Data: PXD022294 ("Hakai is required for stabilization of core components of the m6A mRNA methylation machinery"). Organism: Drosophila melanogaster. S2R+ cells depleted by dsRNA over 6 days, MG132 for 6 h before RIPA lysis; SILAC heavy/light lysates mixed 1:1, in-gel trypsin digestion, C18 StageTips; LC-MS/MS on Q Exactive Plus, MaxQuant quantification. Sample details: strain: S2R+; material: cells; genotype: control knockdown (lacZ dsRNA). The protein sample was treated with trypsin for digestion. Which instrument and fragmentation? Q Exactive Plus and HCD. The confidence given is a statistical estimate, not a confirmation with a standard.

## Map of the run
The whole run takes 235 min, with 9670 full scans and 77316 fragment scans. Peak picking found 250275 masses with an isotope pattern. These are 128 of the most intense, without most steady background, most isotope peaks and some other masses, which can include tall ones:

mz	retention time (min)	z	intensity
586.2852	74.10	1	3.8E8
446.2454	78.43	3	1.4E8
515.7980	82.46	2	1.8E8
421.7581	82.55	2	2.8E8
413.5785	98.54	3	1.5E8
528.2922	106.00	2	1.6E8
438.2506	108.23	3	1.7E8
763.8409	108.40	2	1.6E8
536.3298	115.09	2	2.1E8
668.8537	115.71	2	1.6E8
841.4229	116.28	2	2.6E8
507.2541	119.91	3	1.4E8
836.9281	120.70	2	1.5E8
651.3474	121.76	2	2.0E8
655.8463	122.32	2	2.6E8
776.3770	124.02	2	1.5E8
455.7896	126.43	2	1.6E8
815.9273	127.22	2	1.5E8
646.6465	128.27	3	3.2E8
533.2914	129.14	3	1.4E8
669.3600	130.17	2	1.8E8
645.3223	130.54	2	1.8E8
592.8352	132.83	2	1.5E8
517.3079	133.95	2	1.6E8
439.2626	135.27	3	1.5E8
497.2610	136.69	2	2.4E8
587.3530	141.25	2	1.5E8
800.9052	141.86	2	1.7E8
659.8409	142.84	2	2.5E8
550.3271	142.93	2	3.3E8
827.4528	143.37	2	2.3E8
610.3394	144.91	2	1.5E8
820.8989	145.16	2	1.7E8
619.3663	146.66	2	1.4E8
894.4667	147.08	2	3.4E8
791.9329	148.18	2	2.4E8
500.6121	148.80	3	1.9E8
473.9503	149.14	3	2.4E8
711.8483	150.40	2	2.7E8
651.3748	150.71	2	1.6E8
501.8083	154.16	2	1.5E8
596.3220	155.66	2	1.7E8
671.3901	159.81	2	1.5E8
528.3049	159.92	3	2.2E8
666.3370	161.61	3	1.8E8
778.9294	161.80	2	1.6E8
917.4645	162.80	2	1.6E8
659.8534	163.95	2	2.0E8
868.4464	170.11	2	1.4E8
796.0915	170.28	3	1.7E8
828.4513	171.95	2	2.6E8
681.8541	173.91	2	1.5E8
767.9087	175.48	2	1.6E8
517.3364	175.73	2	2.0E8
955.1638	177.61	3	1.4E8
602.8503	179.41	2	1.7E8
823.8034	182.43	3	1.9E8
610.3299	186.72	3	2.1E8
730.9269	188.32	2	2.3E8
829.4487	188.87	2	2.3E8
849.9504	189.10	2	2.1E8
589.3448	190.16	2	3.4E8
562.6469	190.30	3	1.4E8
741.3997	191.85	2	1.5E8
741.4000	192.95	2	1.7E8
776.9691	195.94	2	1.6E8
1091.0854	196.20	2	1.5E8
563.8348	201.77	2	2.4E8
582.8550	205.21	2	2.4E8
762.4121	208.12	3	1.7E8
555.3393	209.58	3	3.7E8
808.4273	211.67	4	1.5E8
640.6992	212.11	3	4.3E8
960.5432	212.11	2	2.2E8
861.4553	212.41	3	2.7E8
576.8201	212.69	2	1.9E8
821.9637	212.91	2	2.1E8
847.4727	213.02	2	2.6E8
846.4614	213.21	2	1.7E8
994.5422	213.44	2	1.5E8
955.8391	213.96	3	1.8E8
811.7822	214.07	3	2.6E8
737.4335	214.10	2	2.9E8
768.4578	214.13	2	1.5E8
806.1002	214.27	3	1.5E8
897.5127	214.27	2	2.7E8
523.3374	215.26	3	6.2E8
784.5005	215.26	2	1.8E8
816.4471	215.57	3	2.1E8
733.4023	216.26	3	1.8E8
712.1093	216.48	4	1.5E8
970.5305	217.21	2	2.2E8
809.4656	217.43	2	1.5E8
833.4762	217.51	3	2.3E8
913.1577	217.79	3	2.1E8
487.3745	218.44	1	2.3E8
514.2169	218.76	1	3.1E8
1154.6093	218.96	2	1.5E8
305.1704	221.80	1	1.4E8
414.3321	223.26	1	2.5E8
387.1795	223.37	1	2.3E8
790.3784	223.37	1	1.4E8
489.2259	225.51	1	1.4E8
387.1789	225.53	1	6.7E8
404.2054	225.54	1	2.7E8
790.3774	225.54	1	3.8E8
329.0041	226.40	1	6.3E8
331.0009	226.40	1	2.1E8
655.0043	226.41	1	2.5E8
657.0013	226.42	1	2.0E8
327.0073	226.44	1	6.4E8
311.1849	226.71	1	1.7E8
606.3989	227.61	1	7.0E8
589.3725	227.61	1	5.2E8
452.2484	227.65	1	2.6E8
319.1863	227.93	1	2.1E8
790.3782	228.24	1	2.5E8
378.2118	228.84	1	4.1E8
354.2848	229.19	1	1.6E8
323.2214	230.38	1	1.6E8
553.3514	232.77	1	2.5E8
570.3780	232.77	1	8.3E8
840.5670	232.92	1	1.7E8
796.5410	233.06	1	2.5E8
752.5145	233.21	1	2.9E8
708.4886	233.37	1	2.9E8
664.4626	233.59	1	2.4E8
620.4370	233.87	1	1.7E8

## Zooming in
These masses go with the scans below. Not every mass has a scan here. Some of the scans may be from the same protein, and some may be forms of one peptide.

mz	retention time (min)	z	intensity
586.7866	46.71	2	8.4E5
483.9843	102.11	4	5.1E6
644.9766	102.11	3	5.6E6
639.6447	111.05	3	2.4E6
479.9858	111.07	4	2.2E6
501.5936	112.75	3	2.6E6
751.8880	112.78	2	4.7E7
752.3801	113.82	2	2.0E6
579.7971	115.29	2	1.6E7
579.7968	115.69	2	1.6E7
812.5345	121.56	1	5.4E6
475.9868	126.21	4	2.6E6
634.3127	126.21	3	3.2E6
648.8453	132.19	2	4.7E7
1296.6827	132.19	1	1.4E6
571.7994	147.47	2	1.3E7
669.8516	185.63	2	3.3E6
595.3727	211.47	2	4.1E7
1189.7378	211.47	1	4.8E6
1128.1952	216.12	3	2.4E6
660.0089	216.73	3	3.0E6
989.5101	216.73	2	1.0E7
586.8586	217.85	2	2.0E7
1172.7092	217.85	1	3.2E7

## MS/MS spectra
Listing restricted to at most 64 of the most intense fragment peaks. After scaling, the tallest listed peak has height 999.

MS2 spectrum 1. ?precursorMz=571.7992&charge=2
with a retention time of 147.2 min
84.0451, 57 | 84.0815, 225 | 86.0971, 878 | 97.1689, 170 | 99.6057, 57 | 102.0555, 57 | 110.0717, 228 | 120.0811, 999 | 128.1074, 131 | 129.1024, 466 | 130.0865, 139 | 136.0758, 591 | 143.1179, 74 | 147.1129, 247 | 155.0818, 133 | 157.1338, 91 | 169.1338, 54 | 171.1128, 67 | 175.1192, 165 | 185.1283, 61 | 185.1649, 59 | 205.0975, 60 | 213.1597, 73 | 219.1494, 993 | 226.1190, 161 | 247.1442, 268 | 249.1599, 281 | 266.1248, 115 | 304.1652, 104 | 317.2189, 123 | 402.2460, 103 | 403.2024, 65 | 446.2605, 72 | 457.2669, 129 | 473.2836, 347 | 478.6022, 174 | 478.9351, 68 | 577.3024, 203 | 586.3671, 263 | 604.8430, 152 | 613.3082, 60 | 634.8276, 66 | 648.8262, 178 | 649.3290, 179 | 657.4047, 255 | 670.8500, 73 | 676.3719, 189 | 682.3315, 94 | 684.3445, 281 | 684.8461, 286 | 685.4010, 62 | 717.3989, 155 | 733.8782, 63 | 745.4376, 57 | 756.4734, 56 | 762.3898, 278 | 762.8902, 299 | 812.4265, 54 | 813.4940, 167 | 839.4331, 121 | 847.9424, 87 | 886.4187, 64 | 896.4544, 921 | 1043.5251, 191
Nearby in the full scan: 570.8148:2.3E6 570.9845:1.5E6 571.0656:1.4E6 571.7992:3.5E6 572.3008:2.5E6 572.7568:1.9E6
Match: VFGYVMEGLK
Est. probability: 99%
Competing matches: n/a
From: Protein mini spindles (msps, Q9VEZ3)
Annotation:
84.0451  Imm-E-18
84.0815  Imm-K-17
86.0971  Imm-L/I
102.0555  Imm-E
120.0811  Imm-F
129.1024  y1-18
130.0865  y1-17
136.0758  Imm-Y
143.1179  internal GL-28
147.1129  y1
171.1128  internal GL
205.0975  internal FG
219.1494  a2
247.1442  b2
304.1652  b3
317.2189  y3
446.2605  y4
577.3024  y5
676.3719  y6
839.4331  y7
896.4544  y8
1043.5251  y9

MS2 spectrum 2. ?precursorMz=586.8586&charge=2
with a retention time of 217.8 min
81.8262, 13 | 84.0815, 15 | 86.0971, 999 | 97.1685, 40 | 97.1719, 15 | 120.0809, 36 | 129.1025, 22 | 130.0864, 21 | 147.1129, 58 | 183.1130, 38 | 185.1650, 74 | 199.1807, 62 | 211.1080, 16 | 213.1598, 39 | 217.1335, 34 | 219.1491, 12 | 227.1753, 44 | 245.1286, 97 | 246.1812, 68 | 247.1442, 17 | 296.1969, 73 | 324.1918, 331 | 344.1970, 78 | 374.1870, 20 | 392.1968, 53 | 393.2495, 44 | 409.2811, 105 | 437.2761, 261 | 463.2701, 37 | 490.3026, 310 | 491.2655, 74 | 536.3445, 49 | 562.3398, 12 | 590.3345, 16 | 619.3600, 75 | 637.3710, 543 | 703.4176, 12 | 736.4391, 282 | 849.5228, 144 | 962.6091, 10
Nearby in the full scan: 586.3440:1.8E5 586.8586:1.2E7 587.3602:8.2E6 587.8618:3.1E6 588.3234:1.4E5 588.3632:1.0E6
Match: (-17.03)-QVILVFPFVK
Est. probability: 99%
Competing matches: n/a
From: Protein mini spindles (msps, Q9VEZ3)
Annotation:
84.0815  Imm-K-17
86.0971  Imm-L/I
120.0809  Imm-F
129.1025  y1-18
130.0864  y1-17
147.1129  y1
183.1130  a2
185.1650  internal VI-28
199.1807  internal IL-28
211.1080  b2
213.1598  internal VI
217.1335  internal FP-28
219.1491  internal VF-28
227.1753  internal IL
245.1286  internal FP
246.1812  y2
247.1442  internal VF
296.1969  a3
324.1918  b3
344.1970  internal VFP
392.1968  internal FPF
393.2495  y3
409.2811  a4
437.2761  b4
490.3026  y4
491.2655  internal VFPF
536.3445  b5
637.3710  y5
736.4391  y6
849.5228  y7
962.6091  y8

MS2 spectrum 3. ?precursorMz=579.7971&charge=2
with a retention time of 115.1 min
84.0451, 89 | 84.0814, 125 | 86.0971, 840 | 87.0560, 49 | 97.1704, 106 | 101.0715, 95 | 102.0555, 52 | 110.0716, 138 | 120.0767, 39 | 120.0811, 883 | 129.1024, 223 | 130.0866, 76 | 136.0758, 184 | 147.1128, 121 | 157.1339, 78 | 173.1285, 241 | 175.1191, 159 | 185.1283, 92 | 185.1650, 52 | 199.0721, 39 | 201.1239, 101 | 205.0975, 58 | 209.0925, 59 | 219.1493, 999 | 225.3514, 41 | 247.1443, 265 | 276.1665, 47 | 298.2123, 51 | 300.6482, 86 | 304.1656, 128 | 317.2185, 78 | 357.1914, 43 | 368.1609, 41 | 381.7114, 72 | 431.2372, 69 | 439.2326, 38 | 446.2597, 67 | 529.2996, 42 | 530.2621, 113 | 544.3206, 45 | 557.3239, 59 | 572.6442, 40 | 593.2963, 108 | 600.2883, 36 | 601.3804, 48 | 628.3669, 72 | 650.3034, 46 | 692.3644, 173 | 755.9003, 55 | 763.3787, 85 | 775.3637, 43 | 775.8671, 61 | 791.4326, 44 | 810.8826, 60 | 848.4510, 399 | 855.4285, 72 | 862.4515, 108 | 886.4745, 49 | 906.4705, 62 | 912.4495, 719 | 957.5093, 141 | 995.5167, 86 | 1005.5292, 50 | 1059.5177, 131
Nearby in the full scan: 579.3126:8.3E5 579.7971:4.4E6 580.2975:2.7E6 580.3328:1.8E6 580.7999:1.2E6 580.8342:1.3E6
Against scan 1, the neutral mass is about 16.00 Da heavier. The peaks in common include that scan's b2, b3, y1, y3 and y4. Moved by the same mass: scan 1's y5 to 593.2963, y6 to 692.3644, y7 to 855.4285, y8 to 912.4495, y9 to 1059.5177.
Match: VFGYVM(+15.99)EGLK
Est. probability: 99%
Competing matches: n/a
From: Protein mini spindles (msps, Q9VEZ3)
Annotation:
84.0451  Imm-E-18
84.0814  Imm-K-17
86.0971  Imm-L/I
102.0555  Imm-E
120.0811  Imm-F
129.1024  y1-18
130.0866  y1-17
136.0758  Imm-Y
147.1128  y1
205.0975  internal FG
219.1493  a2
247.1443  b2
304.1656  b3
317.2185  y3
368.1609  internal FGY
446.2597  y4
529.2996  y5-64
530.2621  y9(2+)
593.2963  y5
628.3669  y6-64
692.3644  y6
791.4326  y7-64
848.4510  y8-64
855.4285  y7
912.4495  y8
995.5167  y9-64
1059.5177  y9
Probable second peptide in the scan: SIADNLLQQR, charge 2, m/z 579.32; its peaks: y1 175.1191, b2 201.1239, y3 431.2372, y4 544.3206, y7 886.4745, y8 957.5093

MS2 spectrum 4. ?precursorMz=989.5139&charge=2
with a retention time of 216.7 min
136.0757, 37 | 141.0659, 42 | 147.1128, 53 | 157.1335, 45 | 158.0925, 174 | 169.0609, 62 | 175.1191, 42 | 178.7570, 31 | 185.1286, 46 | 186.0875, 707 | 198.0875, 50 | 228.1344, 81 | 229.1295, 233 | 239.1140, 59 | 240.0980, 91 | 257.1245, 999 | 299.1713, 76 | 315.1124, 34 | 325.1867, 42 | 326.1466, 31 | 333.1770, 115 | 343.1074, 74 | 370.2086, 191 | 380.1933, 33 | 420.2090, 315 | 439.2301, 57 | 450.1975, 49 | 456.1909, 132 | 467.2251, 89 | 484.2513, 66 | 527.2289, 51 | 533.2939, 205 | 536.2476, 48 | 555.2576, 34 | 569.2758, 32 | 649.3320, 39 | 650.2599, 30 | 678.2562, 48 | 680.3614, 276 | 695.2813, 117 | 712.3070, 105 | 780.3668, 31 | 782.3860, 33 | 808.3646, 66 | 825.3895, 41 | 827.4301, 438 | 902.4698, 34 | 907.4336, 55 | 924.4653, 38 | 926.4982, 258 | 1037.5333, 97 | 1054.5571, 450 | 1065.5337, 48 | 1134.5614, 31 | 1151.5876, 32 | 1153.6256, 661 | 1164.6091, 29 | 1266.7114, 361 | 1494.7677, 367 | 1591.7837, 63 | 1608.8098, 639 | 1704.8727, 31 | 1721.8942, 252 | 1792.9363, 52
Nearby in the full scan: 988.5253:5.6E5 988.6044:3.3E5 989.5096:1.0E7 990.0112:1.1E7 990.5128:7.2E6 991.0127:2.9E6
Match: NAALNC(+125.05)IVQVFFLSGEK
Est. probability: 90%
Competing matches: n/a
From: Protein mini spindles (msps, Q9VEZ3)
Annotation:
147.1128  y1
157.1335  internal AL-28
158.0925  a2
169.0609  b2-17
185.1286  internal AL
186.0875  b2
228.1344  internal LN
229.1295  a3
239.1140  b3-18
240.0980  b3-17
257.1245  b3
299.1713  internal ALN
315.1124  internal NC(+125.05)-28
333.1770  y3
343.1074  internal NC(+125.05)
370.2086  b4
420.2090  y4
456.1909  internal LNC(+125.05)
467.2251  b5-17
484.2513  b5
527.2289  internal ALNC(+125.05)
533.2939  y5
555.2576  internal NC(+125.05)IV
569.2758  internal LNC(+125.05)I
680.3614  y6
695.2813  b6-17
712.3070  b6
808.3646  b7-17
825.3895  b7
827.4301  y7
907.4336  b8-17
924.4653  b8
926.4982  y8
1037.5333  y9-17
1054.5571  y9
1134.5614  b10-17
1151.5876  b10
1153.6256  y10
1266.7114  y11
1494.7677  y12
1591.7837  y13-17
1608.8098  y13
1704.8727  y14-17
1721.8942  y14
1792.9363  y15

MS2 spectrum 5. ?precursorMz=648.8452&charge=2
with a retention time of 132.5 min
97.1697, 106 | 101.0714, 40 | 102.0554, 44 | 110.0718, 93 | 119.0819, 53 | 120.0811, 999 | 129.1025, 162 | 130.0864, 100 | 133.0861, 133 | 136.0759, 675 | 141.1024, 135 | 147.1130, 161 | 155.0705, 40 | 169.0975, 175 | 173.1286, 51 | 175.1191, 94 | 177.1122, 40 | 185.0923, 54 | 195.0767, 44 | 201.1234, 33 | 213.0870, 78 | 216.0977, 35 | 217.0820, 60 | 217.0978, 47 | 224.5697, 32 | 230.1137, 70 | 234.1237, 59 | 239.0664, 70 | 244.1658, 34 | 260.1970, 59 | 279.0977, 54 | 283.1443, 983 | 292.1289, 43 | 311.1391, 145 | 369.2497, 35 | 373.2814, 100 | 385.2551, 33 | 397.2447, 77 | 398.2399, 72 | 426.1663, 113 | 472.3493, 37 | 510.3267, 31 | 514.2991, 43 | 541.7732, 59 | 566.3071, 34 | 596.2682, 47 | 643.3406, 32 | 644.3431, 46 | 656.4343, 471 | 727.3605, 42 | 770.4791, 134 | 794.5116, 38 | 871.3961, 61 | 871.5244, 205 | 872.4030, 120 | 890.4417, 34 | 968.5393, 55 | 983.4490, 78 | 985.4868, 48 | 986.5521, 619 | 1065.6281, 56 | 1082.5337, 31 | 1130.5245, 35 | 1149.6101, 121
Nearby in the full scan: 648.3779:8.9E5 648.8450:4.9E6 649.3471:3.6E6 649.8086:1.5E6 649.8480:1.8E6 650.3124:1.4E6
Match: FYDTNPSVLIK
Est. probability: 99%
Competing matches: n/a
From: Protein mini spindles (msps, Q9VEZ3)
Annotation:
120.0811  Imm-F
129.1025  y1-18
130.0864  y1-17
136.0759  Imm-Y
147.1130  y1
185.0923  internal PS
216.0977  internal TN
217.0820  internal DT
260.1970  y2
279.0977  internal YD
283.1443  a2
311.1391  b2
373.2814  y3
397.2447  internal PSVL
426.1663  b3
472.3493  y4
510.3267  internal PSVLI
566.3071  y10-18(2+)
656.4343  y6
770.4791  y7
871.5244  y8
968.5393  y9-18
986.5521  y9
1149.6101  y10

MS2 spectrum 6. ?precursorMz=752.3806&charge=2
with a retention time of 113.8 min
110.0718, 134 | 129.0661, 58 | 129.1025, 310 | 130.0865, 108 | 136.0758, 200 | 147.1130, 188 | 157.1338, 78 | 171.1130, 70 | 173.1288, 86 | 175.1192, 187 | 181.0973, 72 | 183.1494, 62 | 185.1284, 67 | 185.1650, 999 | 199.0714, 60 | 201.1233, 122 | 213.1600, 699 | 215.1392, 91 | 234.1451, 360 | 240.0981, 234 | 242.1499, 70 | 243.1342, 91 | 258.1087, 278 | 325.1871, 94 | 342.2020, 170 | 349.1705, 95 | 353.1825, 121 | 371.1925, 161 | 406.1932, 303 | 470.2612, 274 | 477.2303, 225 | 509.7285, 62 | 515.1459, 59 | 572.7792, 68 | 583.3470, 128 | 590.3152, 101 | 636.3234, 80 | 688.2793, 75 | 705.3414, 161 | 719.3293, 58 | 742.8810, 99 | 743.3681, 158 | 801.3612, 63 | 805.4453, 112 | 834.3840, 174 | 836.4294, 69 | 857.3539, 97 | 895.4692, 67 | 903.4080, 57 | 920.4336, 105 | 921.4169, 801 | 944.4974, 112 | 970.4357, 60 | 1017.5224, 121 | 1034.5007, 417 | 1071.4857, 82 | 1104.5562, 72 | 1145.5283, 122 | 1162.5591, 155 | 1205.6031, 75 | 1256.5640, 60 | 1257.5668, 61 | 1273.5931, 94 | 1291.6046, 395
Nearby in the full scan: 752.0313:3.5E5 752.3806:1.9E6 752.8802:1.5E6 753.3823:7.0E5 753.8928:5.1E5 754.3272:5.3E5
Match: VIEQLSEDLAGN(+0.98)SK
Est. probability: 99%
Competing matches: n/a
From: Protein mini spindles (msps, Q9VEZ3)
Annotation:
129.0661  internal AG
129.1025  y1-18
130.0865  y1-17
147.1130  y1
157.1338  internal LA-28
173.1288  internal LS-28
185.1284  internal LA
185.1650  a2
201.1233  internal LS
213.1600  b2
215.1392  internal IE-28
234.1451  y2
240.0981  internal EQ-18
242.1499  internal QL
243.1342  internal IE
258.1087  internal EQ
342.2020  b3
349.1705  y3
353.1825  internal IEQ-18
371.1925  internal IEQ
406.1932  y4
470.2612  b4
477.2303  y5
572.7792  y11-18(2+)
583.3470  b5
590.3152  y6
705.3414  y7
834.3840  y8
903.4080  y9-18
921.4169  y9
1034.5007  y10
1145.5283  y11-17
1162.5591  y11
1273.5931  y12-18
1291.6046  y12

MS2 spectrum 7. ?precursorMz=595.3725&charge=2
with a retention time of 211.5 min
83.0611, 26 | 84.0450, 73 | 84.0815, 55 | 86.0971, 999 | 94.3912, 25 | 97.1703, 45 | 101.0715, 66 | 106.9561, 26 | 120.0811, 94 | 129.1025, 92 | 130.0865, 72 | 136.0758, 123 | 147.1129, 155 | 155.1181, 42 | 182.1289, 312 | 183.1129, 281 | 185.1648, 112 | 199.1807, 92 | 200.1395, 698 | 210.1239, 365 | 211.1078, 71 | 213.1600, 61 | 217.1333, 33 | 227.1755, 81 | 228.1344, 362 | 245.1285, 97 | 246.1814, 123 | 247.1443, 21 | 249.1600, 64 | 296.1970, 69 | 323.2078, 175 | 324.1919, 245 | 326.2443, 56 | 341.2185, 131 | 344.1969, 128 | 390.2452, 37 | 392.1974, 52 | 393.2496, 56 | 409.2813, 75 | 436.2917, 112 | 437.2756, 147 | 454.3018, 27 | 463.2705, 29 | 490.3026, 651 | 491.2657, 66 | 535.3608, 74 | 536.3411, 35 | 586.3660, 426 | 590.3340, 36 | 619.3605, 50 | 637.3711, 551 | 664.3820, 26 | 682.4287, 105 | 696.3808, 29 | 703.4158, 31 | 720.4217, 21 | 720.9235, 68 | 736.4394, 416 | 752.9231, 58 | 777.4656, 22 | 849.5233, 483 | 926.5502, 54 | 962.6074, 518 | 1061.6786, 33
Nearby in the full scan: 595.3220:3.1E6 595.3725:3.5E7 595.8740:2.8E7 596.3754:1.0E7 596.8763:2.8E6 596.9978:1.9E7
Relative to scan 2, this peptide measures about 17.03 Da heavier. Shared peaks include scan 2's y1, y2, y3, y4, y5, y6, y7 and y8. Shifted by that mass: scan 2's b2 to 228.1344, b3 to 341.2185, b4 to 454.3018.
Match: QVILVFPFVK
Est. probability: 99%
Competing matches: n/a
From: Protein mini spindles (msps, Q9VEZ3)
Annotation:
84.0450  Imm-Q-17
84.0815  Imm-K-17
86.0971  Imm-L/I
101.0715  a1
120.0811  Imm-F
129.1025  y1-18
130.0865  y1-17
147.1129  y1
185.1648  internal VI-28
199.1807  internal IL-28
200.1395  a2
210.1239  b2-18
211.1078  b2-17
213.1600  internal VI
217.1333  internal FP-28
227.1755  internal IL
228.1344  b2
245.1285  internal FP
246.1814  y2
247.1443  internal VF
323.2078  b3-18
324.1919  b3-17
326.2443  internal VIL
341.2185  b3
344.1969  internal VFP
392.1974  internal FPF
393.2496  y3
436.2917  b4-18
437.2756  b4-17
454.3018  b4
490.3026  y4
491.2657  internal VFPF
535.3608  b5-18
536.3411  b5-17
586.3660  precursor-18(2+)
637.3711  y5
682.4287  b6-18
736.4394  y6
849.5233  y7
926.5502  b8-18
962.6074  y8
1061.6786  y9

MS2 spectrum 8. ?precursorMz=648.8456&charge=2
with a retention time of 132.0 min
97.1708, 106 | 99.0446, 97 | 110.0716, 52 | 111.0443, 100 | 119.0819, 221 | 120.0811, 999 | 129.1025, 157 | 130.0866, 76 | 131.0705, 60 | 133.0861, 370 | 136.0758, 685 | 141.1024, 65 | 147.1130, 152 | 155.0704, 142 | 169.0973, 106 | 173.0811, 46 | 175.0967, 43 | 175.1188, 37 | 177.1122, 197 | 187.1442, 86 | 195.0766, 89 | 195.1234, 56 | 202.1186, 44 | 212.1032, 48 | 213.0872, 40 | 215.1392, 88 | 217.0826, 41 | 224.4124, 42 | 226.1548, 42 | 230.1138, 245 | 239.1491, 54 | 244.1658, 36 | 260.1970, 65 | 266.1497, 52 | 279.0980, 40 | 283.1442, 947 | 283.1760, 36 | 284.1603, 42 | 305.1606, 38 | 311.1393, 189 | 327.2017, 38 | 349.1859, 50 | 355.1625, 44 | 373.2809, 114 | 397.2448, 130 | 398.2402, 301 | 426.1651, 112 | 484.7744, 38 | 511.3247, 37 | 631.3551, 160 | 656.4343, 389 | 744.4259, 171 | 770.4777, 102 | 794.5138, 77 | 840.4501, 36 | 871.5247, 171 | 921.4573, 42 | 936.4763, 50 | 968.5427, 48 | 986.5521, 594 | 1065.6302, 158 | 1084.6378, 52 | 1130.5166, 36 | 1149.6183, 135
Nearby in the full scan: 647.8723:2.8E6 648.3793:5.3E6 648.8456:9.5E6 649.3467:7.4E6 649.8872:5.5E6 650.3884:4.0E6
Same precursor as scan 5 and at about the same time. Recurring here: scan 5's y1, y2, y3, y6, y7, y8, y9 and y10.
Match: FYDTNPSVLIK
Est. probability: 99%
Competing matches: n/a
From: Protein mini spindles (msps, Q9VEZ3)
Annotation:
120.0811  Imm-F
129.1025  y1-18
130.0866  y1-17
136.0758  Imm-Y
147.1130  y1
212.1032  internal NP
217.0826  internal DT
260.1970  y2
266.1497  internal PSV-18
279.0980  internal YD
283.1442  a2
284.1603  internal PSV
311.1393  b2
373.2809  y3
397.2448  internal PSVL
426.1651  b3
484.7744  y9-18(2+)
656.4343  y6
770.4777  y7
871.5247  y8
968.5427  y9-18
986.5521  y9
1149.6183  y10

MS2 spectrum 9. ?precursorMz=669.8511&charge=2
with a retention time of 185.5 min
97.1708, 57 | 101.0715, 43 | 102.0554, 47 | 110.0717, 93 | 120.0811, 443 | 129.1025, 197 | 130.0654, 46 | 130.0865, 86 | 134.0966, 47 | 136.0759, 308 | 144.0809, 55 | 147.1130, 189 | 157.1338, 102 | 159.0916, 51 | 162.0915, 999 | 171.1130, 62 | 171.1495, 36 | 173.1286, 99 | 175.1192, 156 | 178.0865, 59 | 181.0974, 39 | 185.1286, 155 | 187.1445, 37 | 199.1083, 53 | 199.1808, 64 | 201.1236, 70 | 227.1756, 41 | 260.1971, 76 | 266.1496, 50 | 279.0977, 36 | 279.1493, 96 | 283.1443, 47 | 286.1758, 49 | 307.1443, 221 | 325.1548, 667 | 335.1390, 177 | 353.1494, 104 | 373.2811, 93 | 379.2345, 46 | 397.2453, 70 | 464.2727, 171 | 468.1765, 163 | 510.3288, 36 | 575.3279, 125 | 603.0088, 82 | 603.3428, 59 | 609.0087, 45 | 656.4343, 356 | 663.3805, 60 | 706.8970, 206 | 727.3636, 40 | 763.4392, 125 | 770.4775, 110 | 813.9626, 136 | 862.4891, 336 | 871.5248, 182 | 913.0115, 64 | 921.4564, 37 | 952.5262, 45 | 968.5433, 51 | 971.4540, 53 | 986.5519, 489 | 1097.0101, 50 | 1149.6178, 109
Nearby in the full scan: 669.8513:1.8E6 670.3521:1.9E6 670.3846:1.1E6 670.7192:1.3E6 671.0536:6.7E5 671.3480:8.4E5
Against scan 8, the neutral mass is about 42.01 Da heavier. The peaks in common include that scan's y1, y2, y3, y6, y7, y8, y9 and y10. Moved by the same mass: that scan's b2 to 353.1494, b3 to 468.1765.
Match: (+42.01)-FYDTNPSVLIK
Est. probability: 80%
Competing matches: n/a
From: Protein mini spindles (msps, Q9VEZ3), if the peptide is right
Annotation:
120.0811  Imm-F
129.1025  y1-18
130.0865  y1-17
136.0759  Imm-Y
147.1130  y1
162.0915  a1
199.1808  internal LI-28
227.1756  internal LI
260.1971  y2
279.0977  internal YD
325.1548  a2
335.1390  b2-18
353.1494  b2
373.2811  y3
397.2453  internal PSVL
468.1765  b3
510.3288  internal PSVLI
656.4343  y6
770.4775  y7
871.5248  y8
968.5433  y9-18
986.5519  y9
1149.6178  y10

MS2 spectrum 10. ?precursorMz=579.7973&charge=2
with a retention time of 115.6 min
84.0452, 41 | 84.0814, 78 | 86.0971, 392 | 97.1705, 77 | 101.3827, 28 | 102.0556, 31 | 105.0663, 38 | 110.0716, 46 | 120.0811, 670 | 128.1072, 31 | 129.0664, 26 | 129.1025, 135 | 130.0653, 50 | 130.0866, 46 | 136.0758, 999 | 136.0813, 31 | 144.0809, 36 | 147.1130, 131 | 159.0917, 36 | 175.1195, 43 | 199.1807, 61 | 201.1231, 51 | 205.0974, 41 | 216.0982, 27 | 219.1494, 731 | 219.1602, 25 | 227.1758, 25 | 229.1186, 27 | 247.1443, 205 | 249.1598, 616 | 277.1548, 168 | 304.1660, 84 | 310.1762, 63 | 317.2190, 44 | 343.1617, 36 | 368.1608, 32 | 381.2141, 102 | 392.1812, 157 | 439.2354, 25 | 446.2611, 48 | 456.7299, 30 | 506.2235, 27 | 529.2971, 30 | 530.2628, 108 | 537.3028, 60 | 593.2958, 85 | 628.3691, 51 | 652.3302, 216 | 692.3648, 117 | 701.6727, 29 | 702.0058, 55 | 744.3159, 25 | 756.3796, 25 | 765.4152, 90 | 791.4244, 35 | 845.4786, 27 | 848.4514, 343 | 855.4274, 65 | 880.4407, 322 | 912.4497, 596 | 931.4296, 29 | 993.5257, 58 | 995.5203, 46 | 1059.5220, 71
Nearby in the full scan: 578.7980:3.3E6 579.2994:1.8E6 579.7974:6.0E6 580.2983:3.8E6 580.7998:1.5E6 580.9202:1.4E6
The same precursor as scan 3 and at about the same time. The peaks in common include that scan's y3, y4, y5, y6, y7, y8, y9 and y9(2+).
Match: VFGYVM(+15.99)EGLK
Est. probability: 99%
Competing matches: n/a
From: Protein mini spindles (msps, Q9VEZ3)
Annotation:
84.0452  Imm-E-18
84.0814  Imm-K-17
86.0971  Imm-L/I
102.0556  Imm-E
120.0811  Imm-F
129.1025  y1-18
130.0866  y1-17
136.0758  Imm-Y
147.1130  y1
205.0974  internal FG
219.1494  a2
247.1443  b2
304.1660  b3
317.2190  y3
368.1608  internal FGY
446.2611  y4
456.7299  y8(2+)
529.2971  y5-64
530.2628  y9(2+)
593.2958  y5
628.3691  y6-64
692.3648  y6
848.4514  y8-64
855.4274  y7
912.4497  y8
995.5203  y9-64
1059.5220  y9

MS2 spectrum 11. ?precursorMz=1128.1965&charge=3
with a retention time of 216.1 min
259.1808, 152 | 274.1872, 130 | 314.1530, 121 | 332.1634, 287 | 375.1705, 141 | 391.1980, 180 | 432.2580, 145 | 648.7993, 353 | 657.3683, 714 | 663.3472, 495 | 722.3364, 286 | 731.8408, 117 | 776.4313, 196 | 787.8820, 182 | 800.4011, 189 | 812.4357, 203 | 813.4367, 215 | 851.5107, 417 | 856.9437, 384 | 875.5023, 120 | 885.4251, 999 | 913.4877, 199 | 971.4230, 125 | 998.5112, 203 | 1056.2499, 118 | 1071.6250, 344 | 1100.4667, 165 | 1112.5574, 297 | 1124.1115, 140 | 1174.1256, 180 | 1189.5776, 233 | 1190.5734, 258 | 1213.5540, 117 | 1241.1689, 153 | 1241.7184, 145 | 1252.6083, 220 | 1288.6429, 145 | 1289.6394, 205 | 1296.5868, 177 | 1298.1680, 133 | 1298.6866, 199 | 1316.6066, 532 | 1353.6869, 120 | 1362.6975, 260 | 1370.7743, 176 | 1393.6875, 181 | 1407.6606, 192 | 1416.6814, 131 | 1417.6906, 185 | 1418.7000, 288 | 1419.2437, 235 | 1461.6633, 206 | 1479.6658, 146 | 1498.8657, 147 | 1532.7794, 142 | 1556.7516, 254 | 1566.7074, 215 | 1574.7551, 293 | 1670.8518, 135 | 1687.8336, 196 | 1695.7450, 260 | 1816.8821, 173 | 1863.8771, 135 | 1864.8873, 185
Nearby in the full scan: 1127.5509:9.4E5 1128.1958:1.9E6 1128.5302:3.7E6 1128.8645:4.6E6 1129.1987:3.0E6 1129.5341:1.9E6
Match: QRTEC(+125.05)LDELTFLIESYGM(+15.99)NIC(+125.05)PQSAVR
Est. probability: 99%
Competing matches: n/a
From: Protein mini spindles (msps, Q9VEZ3)
Annotation:
274.1872  y2
375.1705  internal M(+15.99)NI
432.2580  y4
648.7993  b10-18(2+)
657.3683  y6
722.3364  b11-18(2+)
787.8820  b12(2+)
885.4251  y7
971.4230  b7
998.5112  y8
1100.4667  b8
1112.5574  y9
1213.5540  b9
1252.6083  y11-64
1296.5868  b10-18
1316.6066  y11
1461.6633  b11
1479.6658  y12
1556.7516  b12-18
1566.7074  y13
1574.7551  b12
1687.8336  b13
1695.7450  y14
1816.8821  b14

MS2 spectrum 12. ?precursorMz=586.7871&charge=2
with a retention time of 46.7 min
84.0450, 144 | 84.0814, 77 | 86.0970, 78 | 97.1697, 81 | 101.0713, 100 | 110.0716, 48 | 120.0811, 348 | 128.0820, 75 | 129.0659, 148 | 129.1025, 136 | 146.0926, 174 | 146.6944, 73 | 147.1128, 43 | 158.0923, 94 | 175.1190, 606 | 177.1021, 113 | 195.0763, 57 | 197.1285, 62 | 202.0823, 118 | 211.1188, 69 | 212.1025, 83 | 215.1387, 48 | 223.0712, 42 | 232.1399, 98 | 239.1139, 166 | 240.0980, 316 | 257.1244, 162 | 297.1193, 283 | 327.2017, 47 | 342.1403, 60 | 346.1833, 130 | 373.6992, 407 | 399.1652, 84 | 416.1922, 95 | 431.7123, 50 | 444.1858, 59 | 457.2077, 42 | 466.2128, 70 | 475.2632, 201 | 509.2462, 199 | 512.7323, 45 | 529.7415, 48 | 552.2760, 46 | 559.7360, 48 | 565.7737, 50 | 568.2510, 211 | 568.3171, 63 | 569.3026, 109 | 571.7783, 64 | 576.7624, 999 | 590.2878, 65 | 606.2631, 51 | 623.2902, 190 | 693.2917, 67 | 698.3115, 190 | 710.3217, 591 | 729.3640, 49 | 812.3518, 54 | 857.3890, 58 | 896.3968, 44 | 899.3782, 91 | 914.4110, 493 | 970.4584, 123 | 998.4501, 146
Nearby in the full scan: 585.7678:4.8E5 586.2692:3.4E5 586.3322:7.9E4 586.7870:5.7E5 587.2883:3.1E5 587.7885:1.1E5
Match: (-17.03)-QISDRDNSVR
Est. probability: 99%
Competing matches: n/a
From: Protein mini spindles (msps, Q9VEZ3)
Annotation:
84.0450  a1
86.0970  Imm-L/I
101.0713  Imm-Q
158.0923  y1-17
175.1190  y1
197.1285  a2
373.6992  y6(2+)
466.2128  y8-17(2+)
475.2632  y4
590.2878  y5
698.3115  b6
729.3640  y6-17
812.3518  b7
899.3782  b8
970.4584  a9
998.4501  b9

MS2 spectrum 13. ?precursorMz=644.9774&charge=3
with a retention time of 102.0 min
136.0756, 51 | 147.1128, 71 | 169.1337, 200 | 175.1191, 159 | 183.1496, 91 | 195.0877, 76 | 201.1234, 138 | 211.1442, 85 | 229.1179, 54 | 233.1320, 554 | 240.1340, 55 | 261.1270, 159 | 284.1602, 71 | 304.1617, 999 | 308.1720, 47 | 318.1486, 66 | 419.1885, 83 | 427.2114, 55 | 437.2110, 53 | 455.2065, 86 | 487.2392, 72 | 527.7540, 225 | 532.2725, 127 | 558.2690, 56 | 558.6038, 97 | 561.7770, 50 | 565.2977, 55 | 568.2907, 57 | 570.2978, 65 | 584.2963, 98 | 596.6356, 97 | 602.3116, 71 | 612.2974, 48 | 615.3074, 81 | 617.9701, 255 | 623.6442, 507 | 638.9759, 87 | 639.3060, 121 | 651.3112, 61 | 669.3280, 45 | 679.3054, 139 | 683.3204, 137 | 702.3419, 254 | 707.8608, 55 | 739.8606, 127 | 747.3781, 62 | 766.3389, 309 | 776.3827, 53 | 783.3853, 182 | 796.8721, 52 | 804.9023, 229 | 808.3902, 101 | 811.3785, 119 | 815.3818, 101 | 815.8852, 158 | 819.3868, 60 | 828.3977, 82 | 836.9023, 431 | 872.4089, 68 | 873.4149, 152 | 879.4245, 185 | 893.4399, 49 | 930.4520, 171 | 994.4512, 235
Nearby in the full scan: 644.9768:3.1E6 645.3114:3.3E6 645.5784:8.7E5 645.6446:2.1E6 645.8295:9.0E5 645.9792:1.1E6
Match: M(+15.99)IGHLNEKDLSM(+15.99)LDER
Est. probability: 99%
Competing matches: n/a
From: Protein mini spindles (msps, Q9VEZ3)
Annotation:
175.1191  y1
195.0877  internal GH
201.1234  internal LS
229.1179  internal DL
233.1320  a2
261.1270  b2
304.1617  y2
308.1720  internal IGH
318.1486  b3
419.1885  y3
427.2114  a4
455.2065  b4
527.7540  b9(2+)
532.2725  y4
558.2690  y14(3+)
558.6038  y14(3+) M+1
561.7770  y9(2+)
568.2907  b5
584.2963  b10(2+)
615.3074  y5-64
623.6442  precursor-64(3+)
638.9759  precursor-18(3+)
639.3060  precursor-17(3+)
679.3054  y5
683.3204  y11(2+)
702.3419  y6-64
707.8608  y12-64(2+)
739.8606  y12(2+)
747.3781  b7-64
766.3389  y6
783.3853  a7
804.9023  y14-64(2+)
808.3902  y13(2+)
811.3785  b7
815.3818  b14(2+)
815.8852  b14(2+) M+1
836.9023  y14(2+)
879.4245  y7
893.4399  y15(2+)
930.4520  y8-64
994.4512  y8

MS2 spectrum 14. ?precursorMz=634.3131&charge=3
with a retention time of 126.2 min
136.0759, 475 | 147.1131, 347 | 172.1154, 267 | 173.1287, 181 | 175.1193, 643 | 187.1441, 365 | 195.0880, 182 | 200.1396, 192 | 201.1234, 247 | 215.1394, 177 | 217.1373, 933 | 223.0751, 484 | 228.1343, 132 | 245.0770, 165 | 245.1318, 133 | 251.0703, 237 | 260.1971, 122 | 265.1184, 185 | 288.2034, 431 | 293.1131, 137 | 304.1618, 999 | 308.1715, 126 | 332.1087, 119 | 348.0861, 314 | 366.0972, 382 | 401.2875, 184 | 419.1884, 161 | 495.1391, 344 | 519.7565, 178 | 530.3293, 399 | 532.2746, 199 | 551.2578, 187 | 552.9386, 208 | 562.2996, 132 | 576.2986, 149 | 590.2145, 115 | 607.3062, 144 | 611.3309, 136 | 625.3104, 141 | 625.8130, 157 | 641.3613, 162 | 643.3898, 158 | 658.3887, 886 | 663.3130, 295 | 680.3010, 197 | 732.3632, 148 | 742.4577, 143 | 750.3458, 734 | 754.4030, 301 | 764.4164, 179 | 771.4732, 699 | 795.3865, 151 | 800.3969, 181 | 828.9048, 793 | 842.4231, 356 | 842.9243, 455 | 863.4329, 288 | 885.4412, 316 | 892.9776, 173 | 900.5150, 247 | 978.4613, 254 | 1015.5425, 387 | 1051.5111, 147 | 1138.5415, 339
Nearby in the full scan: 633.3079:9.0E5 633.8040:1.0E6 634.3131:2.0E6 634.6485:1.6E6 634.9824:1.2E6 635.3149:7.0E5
Compared with scan 13, the neutral mass is about 31.99 Da lighter. Recurring here: scan 13's y1, y2, y3 and y4.
Match: MIGHLNEKDLSMLDER
Est. probability: 99%
Competing matches: n/a
From: Protein mini spindles (msps, Q9VEZ3)
Annotation:
175.1193  y1
217.1373  a2
245.1318  b2
304.1618  y2
308.1715  internal IGH
419.1884  y3
519.7565  b9(2+)
532.2746  y4
552.9386  y14(3+)
576.2986  b10(2+)
663.3130  y5
750.3458  y6
795.3865  b7
800.3969  y13(2+)
828.9048  y14(2+)
863.4329  y7
885.4412  y15(2+)
978.4613  y8

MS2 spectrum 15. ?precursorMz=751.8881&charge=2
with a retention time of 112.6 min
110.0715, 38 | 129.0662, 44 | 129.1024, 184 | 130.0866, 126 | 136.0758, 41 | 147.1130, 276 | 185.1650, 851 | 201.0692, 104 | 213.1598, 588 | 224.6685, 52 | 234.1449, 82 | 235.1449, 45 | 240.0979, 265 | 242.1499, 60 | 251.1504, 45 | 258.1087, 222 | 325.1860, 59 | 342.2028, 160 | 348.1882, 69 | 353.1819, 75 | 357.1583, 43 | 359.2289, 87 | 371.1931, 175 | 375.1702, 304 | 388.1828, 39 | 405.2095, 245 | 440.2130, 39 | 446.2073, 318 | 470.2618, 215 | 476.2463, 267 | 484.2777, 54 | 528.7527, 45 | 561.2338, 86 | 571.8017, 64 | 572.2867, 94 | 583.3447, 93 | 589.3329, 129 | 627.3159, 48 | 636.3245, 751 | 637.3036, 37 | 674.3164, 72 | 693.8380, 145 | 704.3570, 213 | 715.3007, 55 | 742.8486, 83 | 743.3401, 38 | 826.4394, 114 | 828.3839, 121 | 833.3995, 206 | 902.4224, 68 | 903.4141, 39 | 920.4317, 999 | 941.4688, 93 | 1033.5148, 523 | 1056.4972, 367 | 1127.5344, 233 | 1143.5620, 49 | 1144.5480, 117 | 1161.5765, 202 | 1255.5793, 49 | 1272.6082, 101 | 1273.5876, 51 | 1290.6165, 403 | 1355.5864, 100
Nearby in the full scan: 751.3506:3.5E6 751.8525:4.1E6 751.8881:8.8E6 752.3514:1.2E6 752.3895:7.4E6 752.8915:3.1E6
Relative to scan 6, this peptide measures about 0.98 Da lighter. The peaks in common include that scan's b2, b3, b4, b5, y1 and y2. Shifted by that mass: that scan's y3 to 348.1882, y4 to 405.2095, y5 to 476.2463, y6 to 589.3329, y7 to 704.3570.
Match: VIEQLSEDLAGNSK
Est. probability: 99%
Competing matches: n/a
From: Protein mini spindles (msps, Q9VEZ3)
Annotation:
129.0662  internal AG
129.1024  y1-18
130.0866  y1-17
147.1130  y1
185.1650  a2
213.1598  b2
234.1449  y2
240.0979  internal EQ-18
242.1499  internal QL
258.1087  internal EQ
342.2028  b3
348.1882  y3
353.1819  internal IEQ-18
371.1931  internal IEQ
388.1828  y4-17
405.2095  y4
470.2618  b4
476.2463  y5
484.2777  internal IEQL
572.2867  y11-18(2+)
583.3447  b5
589.3329  y6
637.3036  y12-17(2+)
693.8380  y13-17(2+)
704.3570  y7
833.3995  y8
902.4224  y9-18
903.4141  y9-17
920.4317  y9
1033.5148  y10
1143.5620  y11-18
1144.5480  y11-17
1161.5765  y11
1272.6082  y12-18
1273.5876  y12-17
1290.6165  y12
Probable second peptide in the scan: DDERAQLLDAC(+125.05)K, charge 2, m/z 751.35; its peaks: y2 375.1702, y3 446.2073, y4 561.2338, y5 674.3164, b6 715.3007, b7 828.3839, b8 941.4688, b9 1056.4972, b10 1127.5344, b11 1355.5864

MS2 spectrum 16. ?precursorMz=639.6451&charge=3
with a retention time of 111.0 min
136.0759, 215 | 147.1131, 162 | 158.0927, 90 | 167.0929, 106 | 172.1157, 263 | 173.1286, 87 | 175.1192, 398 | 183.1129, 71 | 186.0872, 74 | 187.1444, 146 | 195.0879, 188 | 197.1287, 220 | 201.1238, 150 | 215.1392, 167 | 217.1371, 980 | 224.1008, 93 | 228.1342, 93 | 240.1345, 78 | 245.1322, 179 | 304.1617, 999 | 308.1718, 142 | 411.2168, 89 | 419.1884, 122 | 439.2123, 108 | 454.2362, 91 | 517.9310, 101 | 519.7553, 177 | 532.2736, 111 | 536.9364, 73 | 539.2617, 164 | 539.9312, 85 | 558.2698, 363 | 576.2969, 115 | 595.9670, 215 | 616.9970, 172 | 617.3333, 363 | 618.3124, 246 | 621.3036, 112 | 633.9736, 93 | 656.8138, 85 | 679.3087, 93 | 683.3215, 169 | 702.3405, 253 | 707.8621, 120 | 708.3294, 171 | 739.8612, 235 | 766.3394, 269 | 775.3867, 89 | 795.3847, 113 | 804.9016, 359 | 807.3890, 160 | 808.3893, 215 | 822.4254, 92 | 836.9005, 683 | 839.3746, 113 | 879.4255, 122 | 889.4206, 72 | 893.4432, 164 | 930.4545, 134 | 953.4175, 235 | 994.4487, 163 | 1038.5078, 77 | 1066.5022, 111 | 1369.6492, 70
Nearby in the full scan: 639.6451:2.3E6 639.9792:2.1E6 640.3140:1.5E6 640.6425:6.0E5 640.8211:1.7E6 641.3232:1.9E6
Against scan 13, the neutral mass is about 16.00 Da lighter. Shared peaks include that scan's y7, y8, y11(2+), y12(2+), y13(2+), y14(2+), y14(3+) and y15(2+). Moved by the same mass, divided by the ion's charge: scan 13's b2 to 245.1322, b4 to 439.2123, b7 to 795.3847, b9(2+) to 519.7553, b10(2+) to 576.2969.
Match: MIGHLNEKDLSM(+15.99)LDER
Est. probability: 99%
Competing matches: n/a
From: Protein mini spindles (msps, Q9VEZ3)
Annotation:
158.0927  y1-17
167.0929  internal GH-28
173.1286  internal LS-28
175.1192  y1
183.1129  internal LS-18
195.0879  internal GH
201.1238  internal LS
217.1371  a2
228.1342  internal LN
245.1322  b2
304.1617  y2
308.1718  internal IGH
411.2168  a4
419.1884  y3
439.2123  b4
519.7553  b9(2+)
532.2736  y4
539.2617  y13(3+)
558.2698  y14(3+)
576.2969  b10(2+)
595.9670  y15(3+)
618.3124  precursor-64(3+)
633.9736  precursor-17(3+)
679.3087  y5
683.3215  y11(2+)
702.3405  y6-64
707.8621  y12-64(2+)
739.8612  y12(2+)
766.3394  y6
795.3847  b7
804.9016  y14-64(2+)
807.3890  b14(2+)
808.3893  y13(2+)
836.9005  y14(2+)
879.4255  y7
893.4432  y15(2+)
930.4545  y8-64
994.4487  y8
1038.5078  b9

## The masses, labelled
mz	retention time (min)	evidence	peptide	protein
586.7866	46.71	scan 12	(-17.03)-QISDRDNSVR	msps
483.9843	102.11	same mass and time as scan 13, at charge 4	M(+15.99)IGHLNEKDLSM(+15.99)LDER	msps
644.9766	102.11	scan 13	M(+15.99)IGHLNEKDLSM(+15.99)LDER	msps
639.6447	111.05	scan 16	MIGHLNEKDLSM(+15.99)LDER	msps
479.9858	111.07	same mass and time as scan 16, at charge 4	MIGHLNEKDLSM(+15.99)LDER	msps
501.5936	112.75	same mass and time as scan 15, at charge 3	VIEQLSEDLAGNSK	msps
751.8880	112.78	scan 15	VIEQLSEDLAGNSK	msps
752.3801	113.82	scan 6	VIEQLSEDLAGN(+0.98)SK	msps
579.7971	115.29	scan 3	VFGYVM(+15.99)EGLK	msps
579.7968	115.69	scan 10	VFGYVM(+15.99)EGLK	msps
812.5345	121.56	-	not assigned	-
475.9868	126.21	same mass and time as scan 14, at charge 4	MIGHLNEKDLSMLDER	msps
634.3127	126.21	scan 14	MIGHLNEKDLSMLDER	msps
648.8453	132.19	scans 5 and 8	FYDTNPSVLIK	msps
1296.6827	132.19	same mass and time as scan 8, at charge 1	FYDTNPSVLIK	msps
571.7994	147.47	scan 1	VFGYVMEGLK	msps
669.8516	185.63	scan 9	(+42.01)-FYDTNPSVLIK (uncertain)	msps, if the peptide is right
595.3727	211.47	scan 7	QVILVFPFVK	msps
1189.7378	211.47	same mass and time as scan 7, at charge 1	QVILVFPFVK	msps
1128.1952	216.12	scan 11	QRTEC(+125.05)LDELTFLIESYGM(+15.99)NIC(+125.05)PQSAVR	msps
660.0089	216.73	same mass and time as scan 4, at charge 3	NAALNC(+125.05)IVQVFFLSGEK	msps
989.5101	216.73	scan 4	NAALNC(+125.05)IVQVFFLSGEK	msps
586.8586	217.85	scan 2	(-17.03)-QVILVFPFVK	msps
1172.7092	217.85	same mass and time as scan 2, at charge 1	(-17.03)-QVILVFPFVK	msps

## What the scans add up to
- Scans 1, 2, 3, 4, 5, 6, 7, 8, 10, 11, 12, 13, 14, 15 and 16: 8 peptides of Protein mini spindles (msps, Q9VEZ3). These scans cover residues 1210-1223, 1240-1250, 1302-1321, 1327-1353, 1358-1384 and 1388-1403 of its 2042 residues. Scan 9 may belong here too.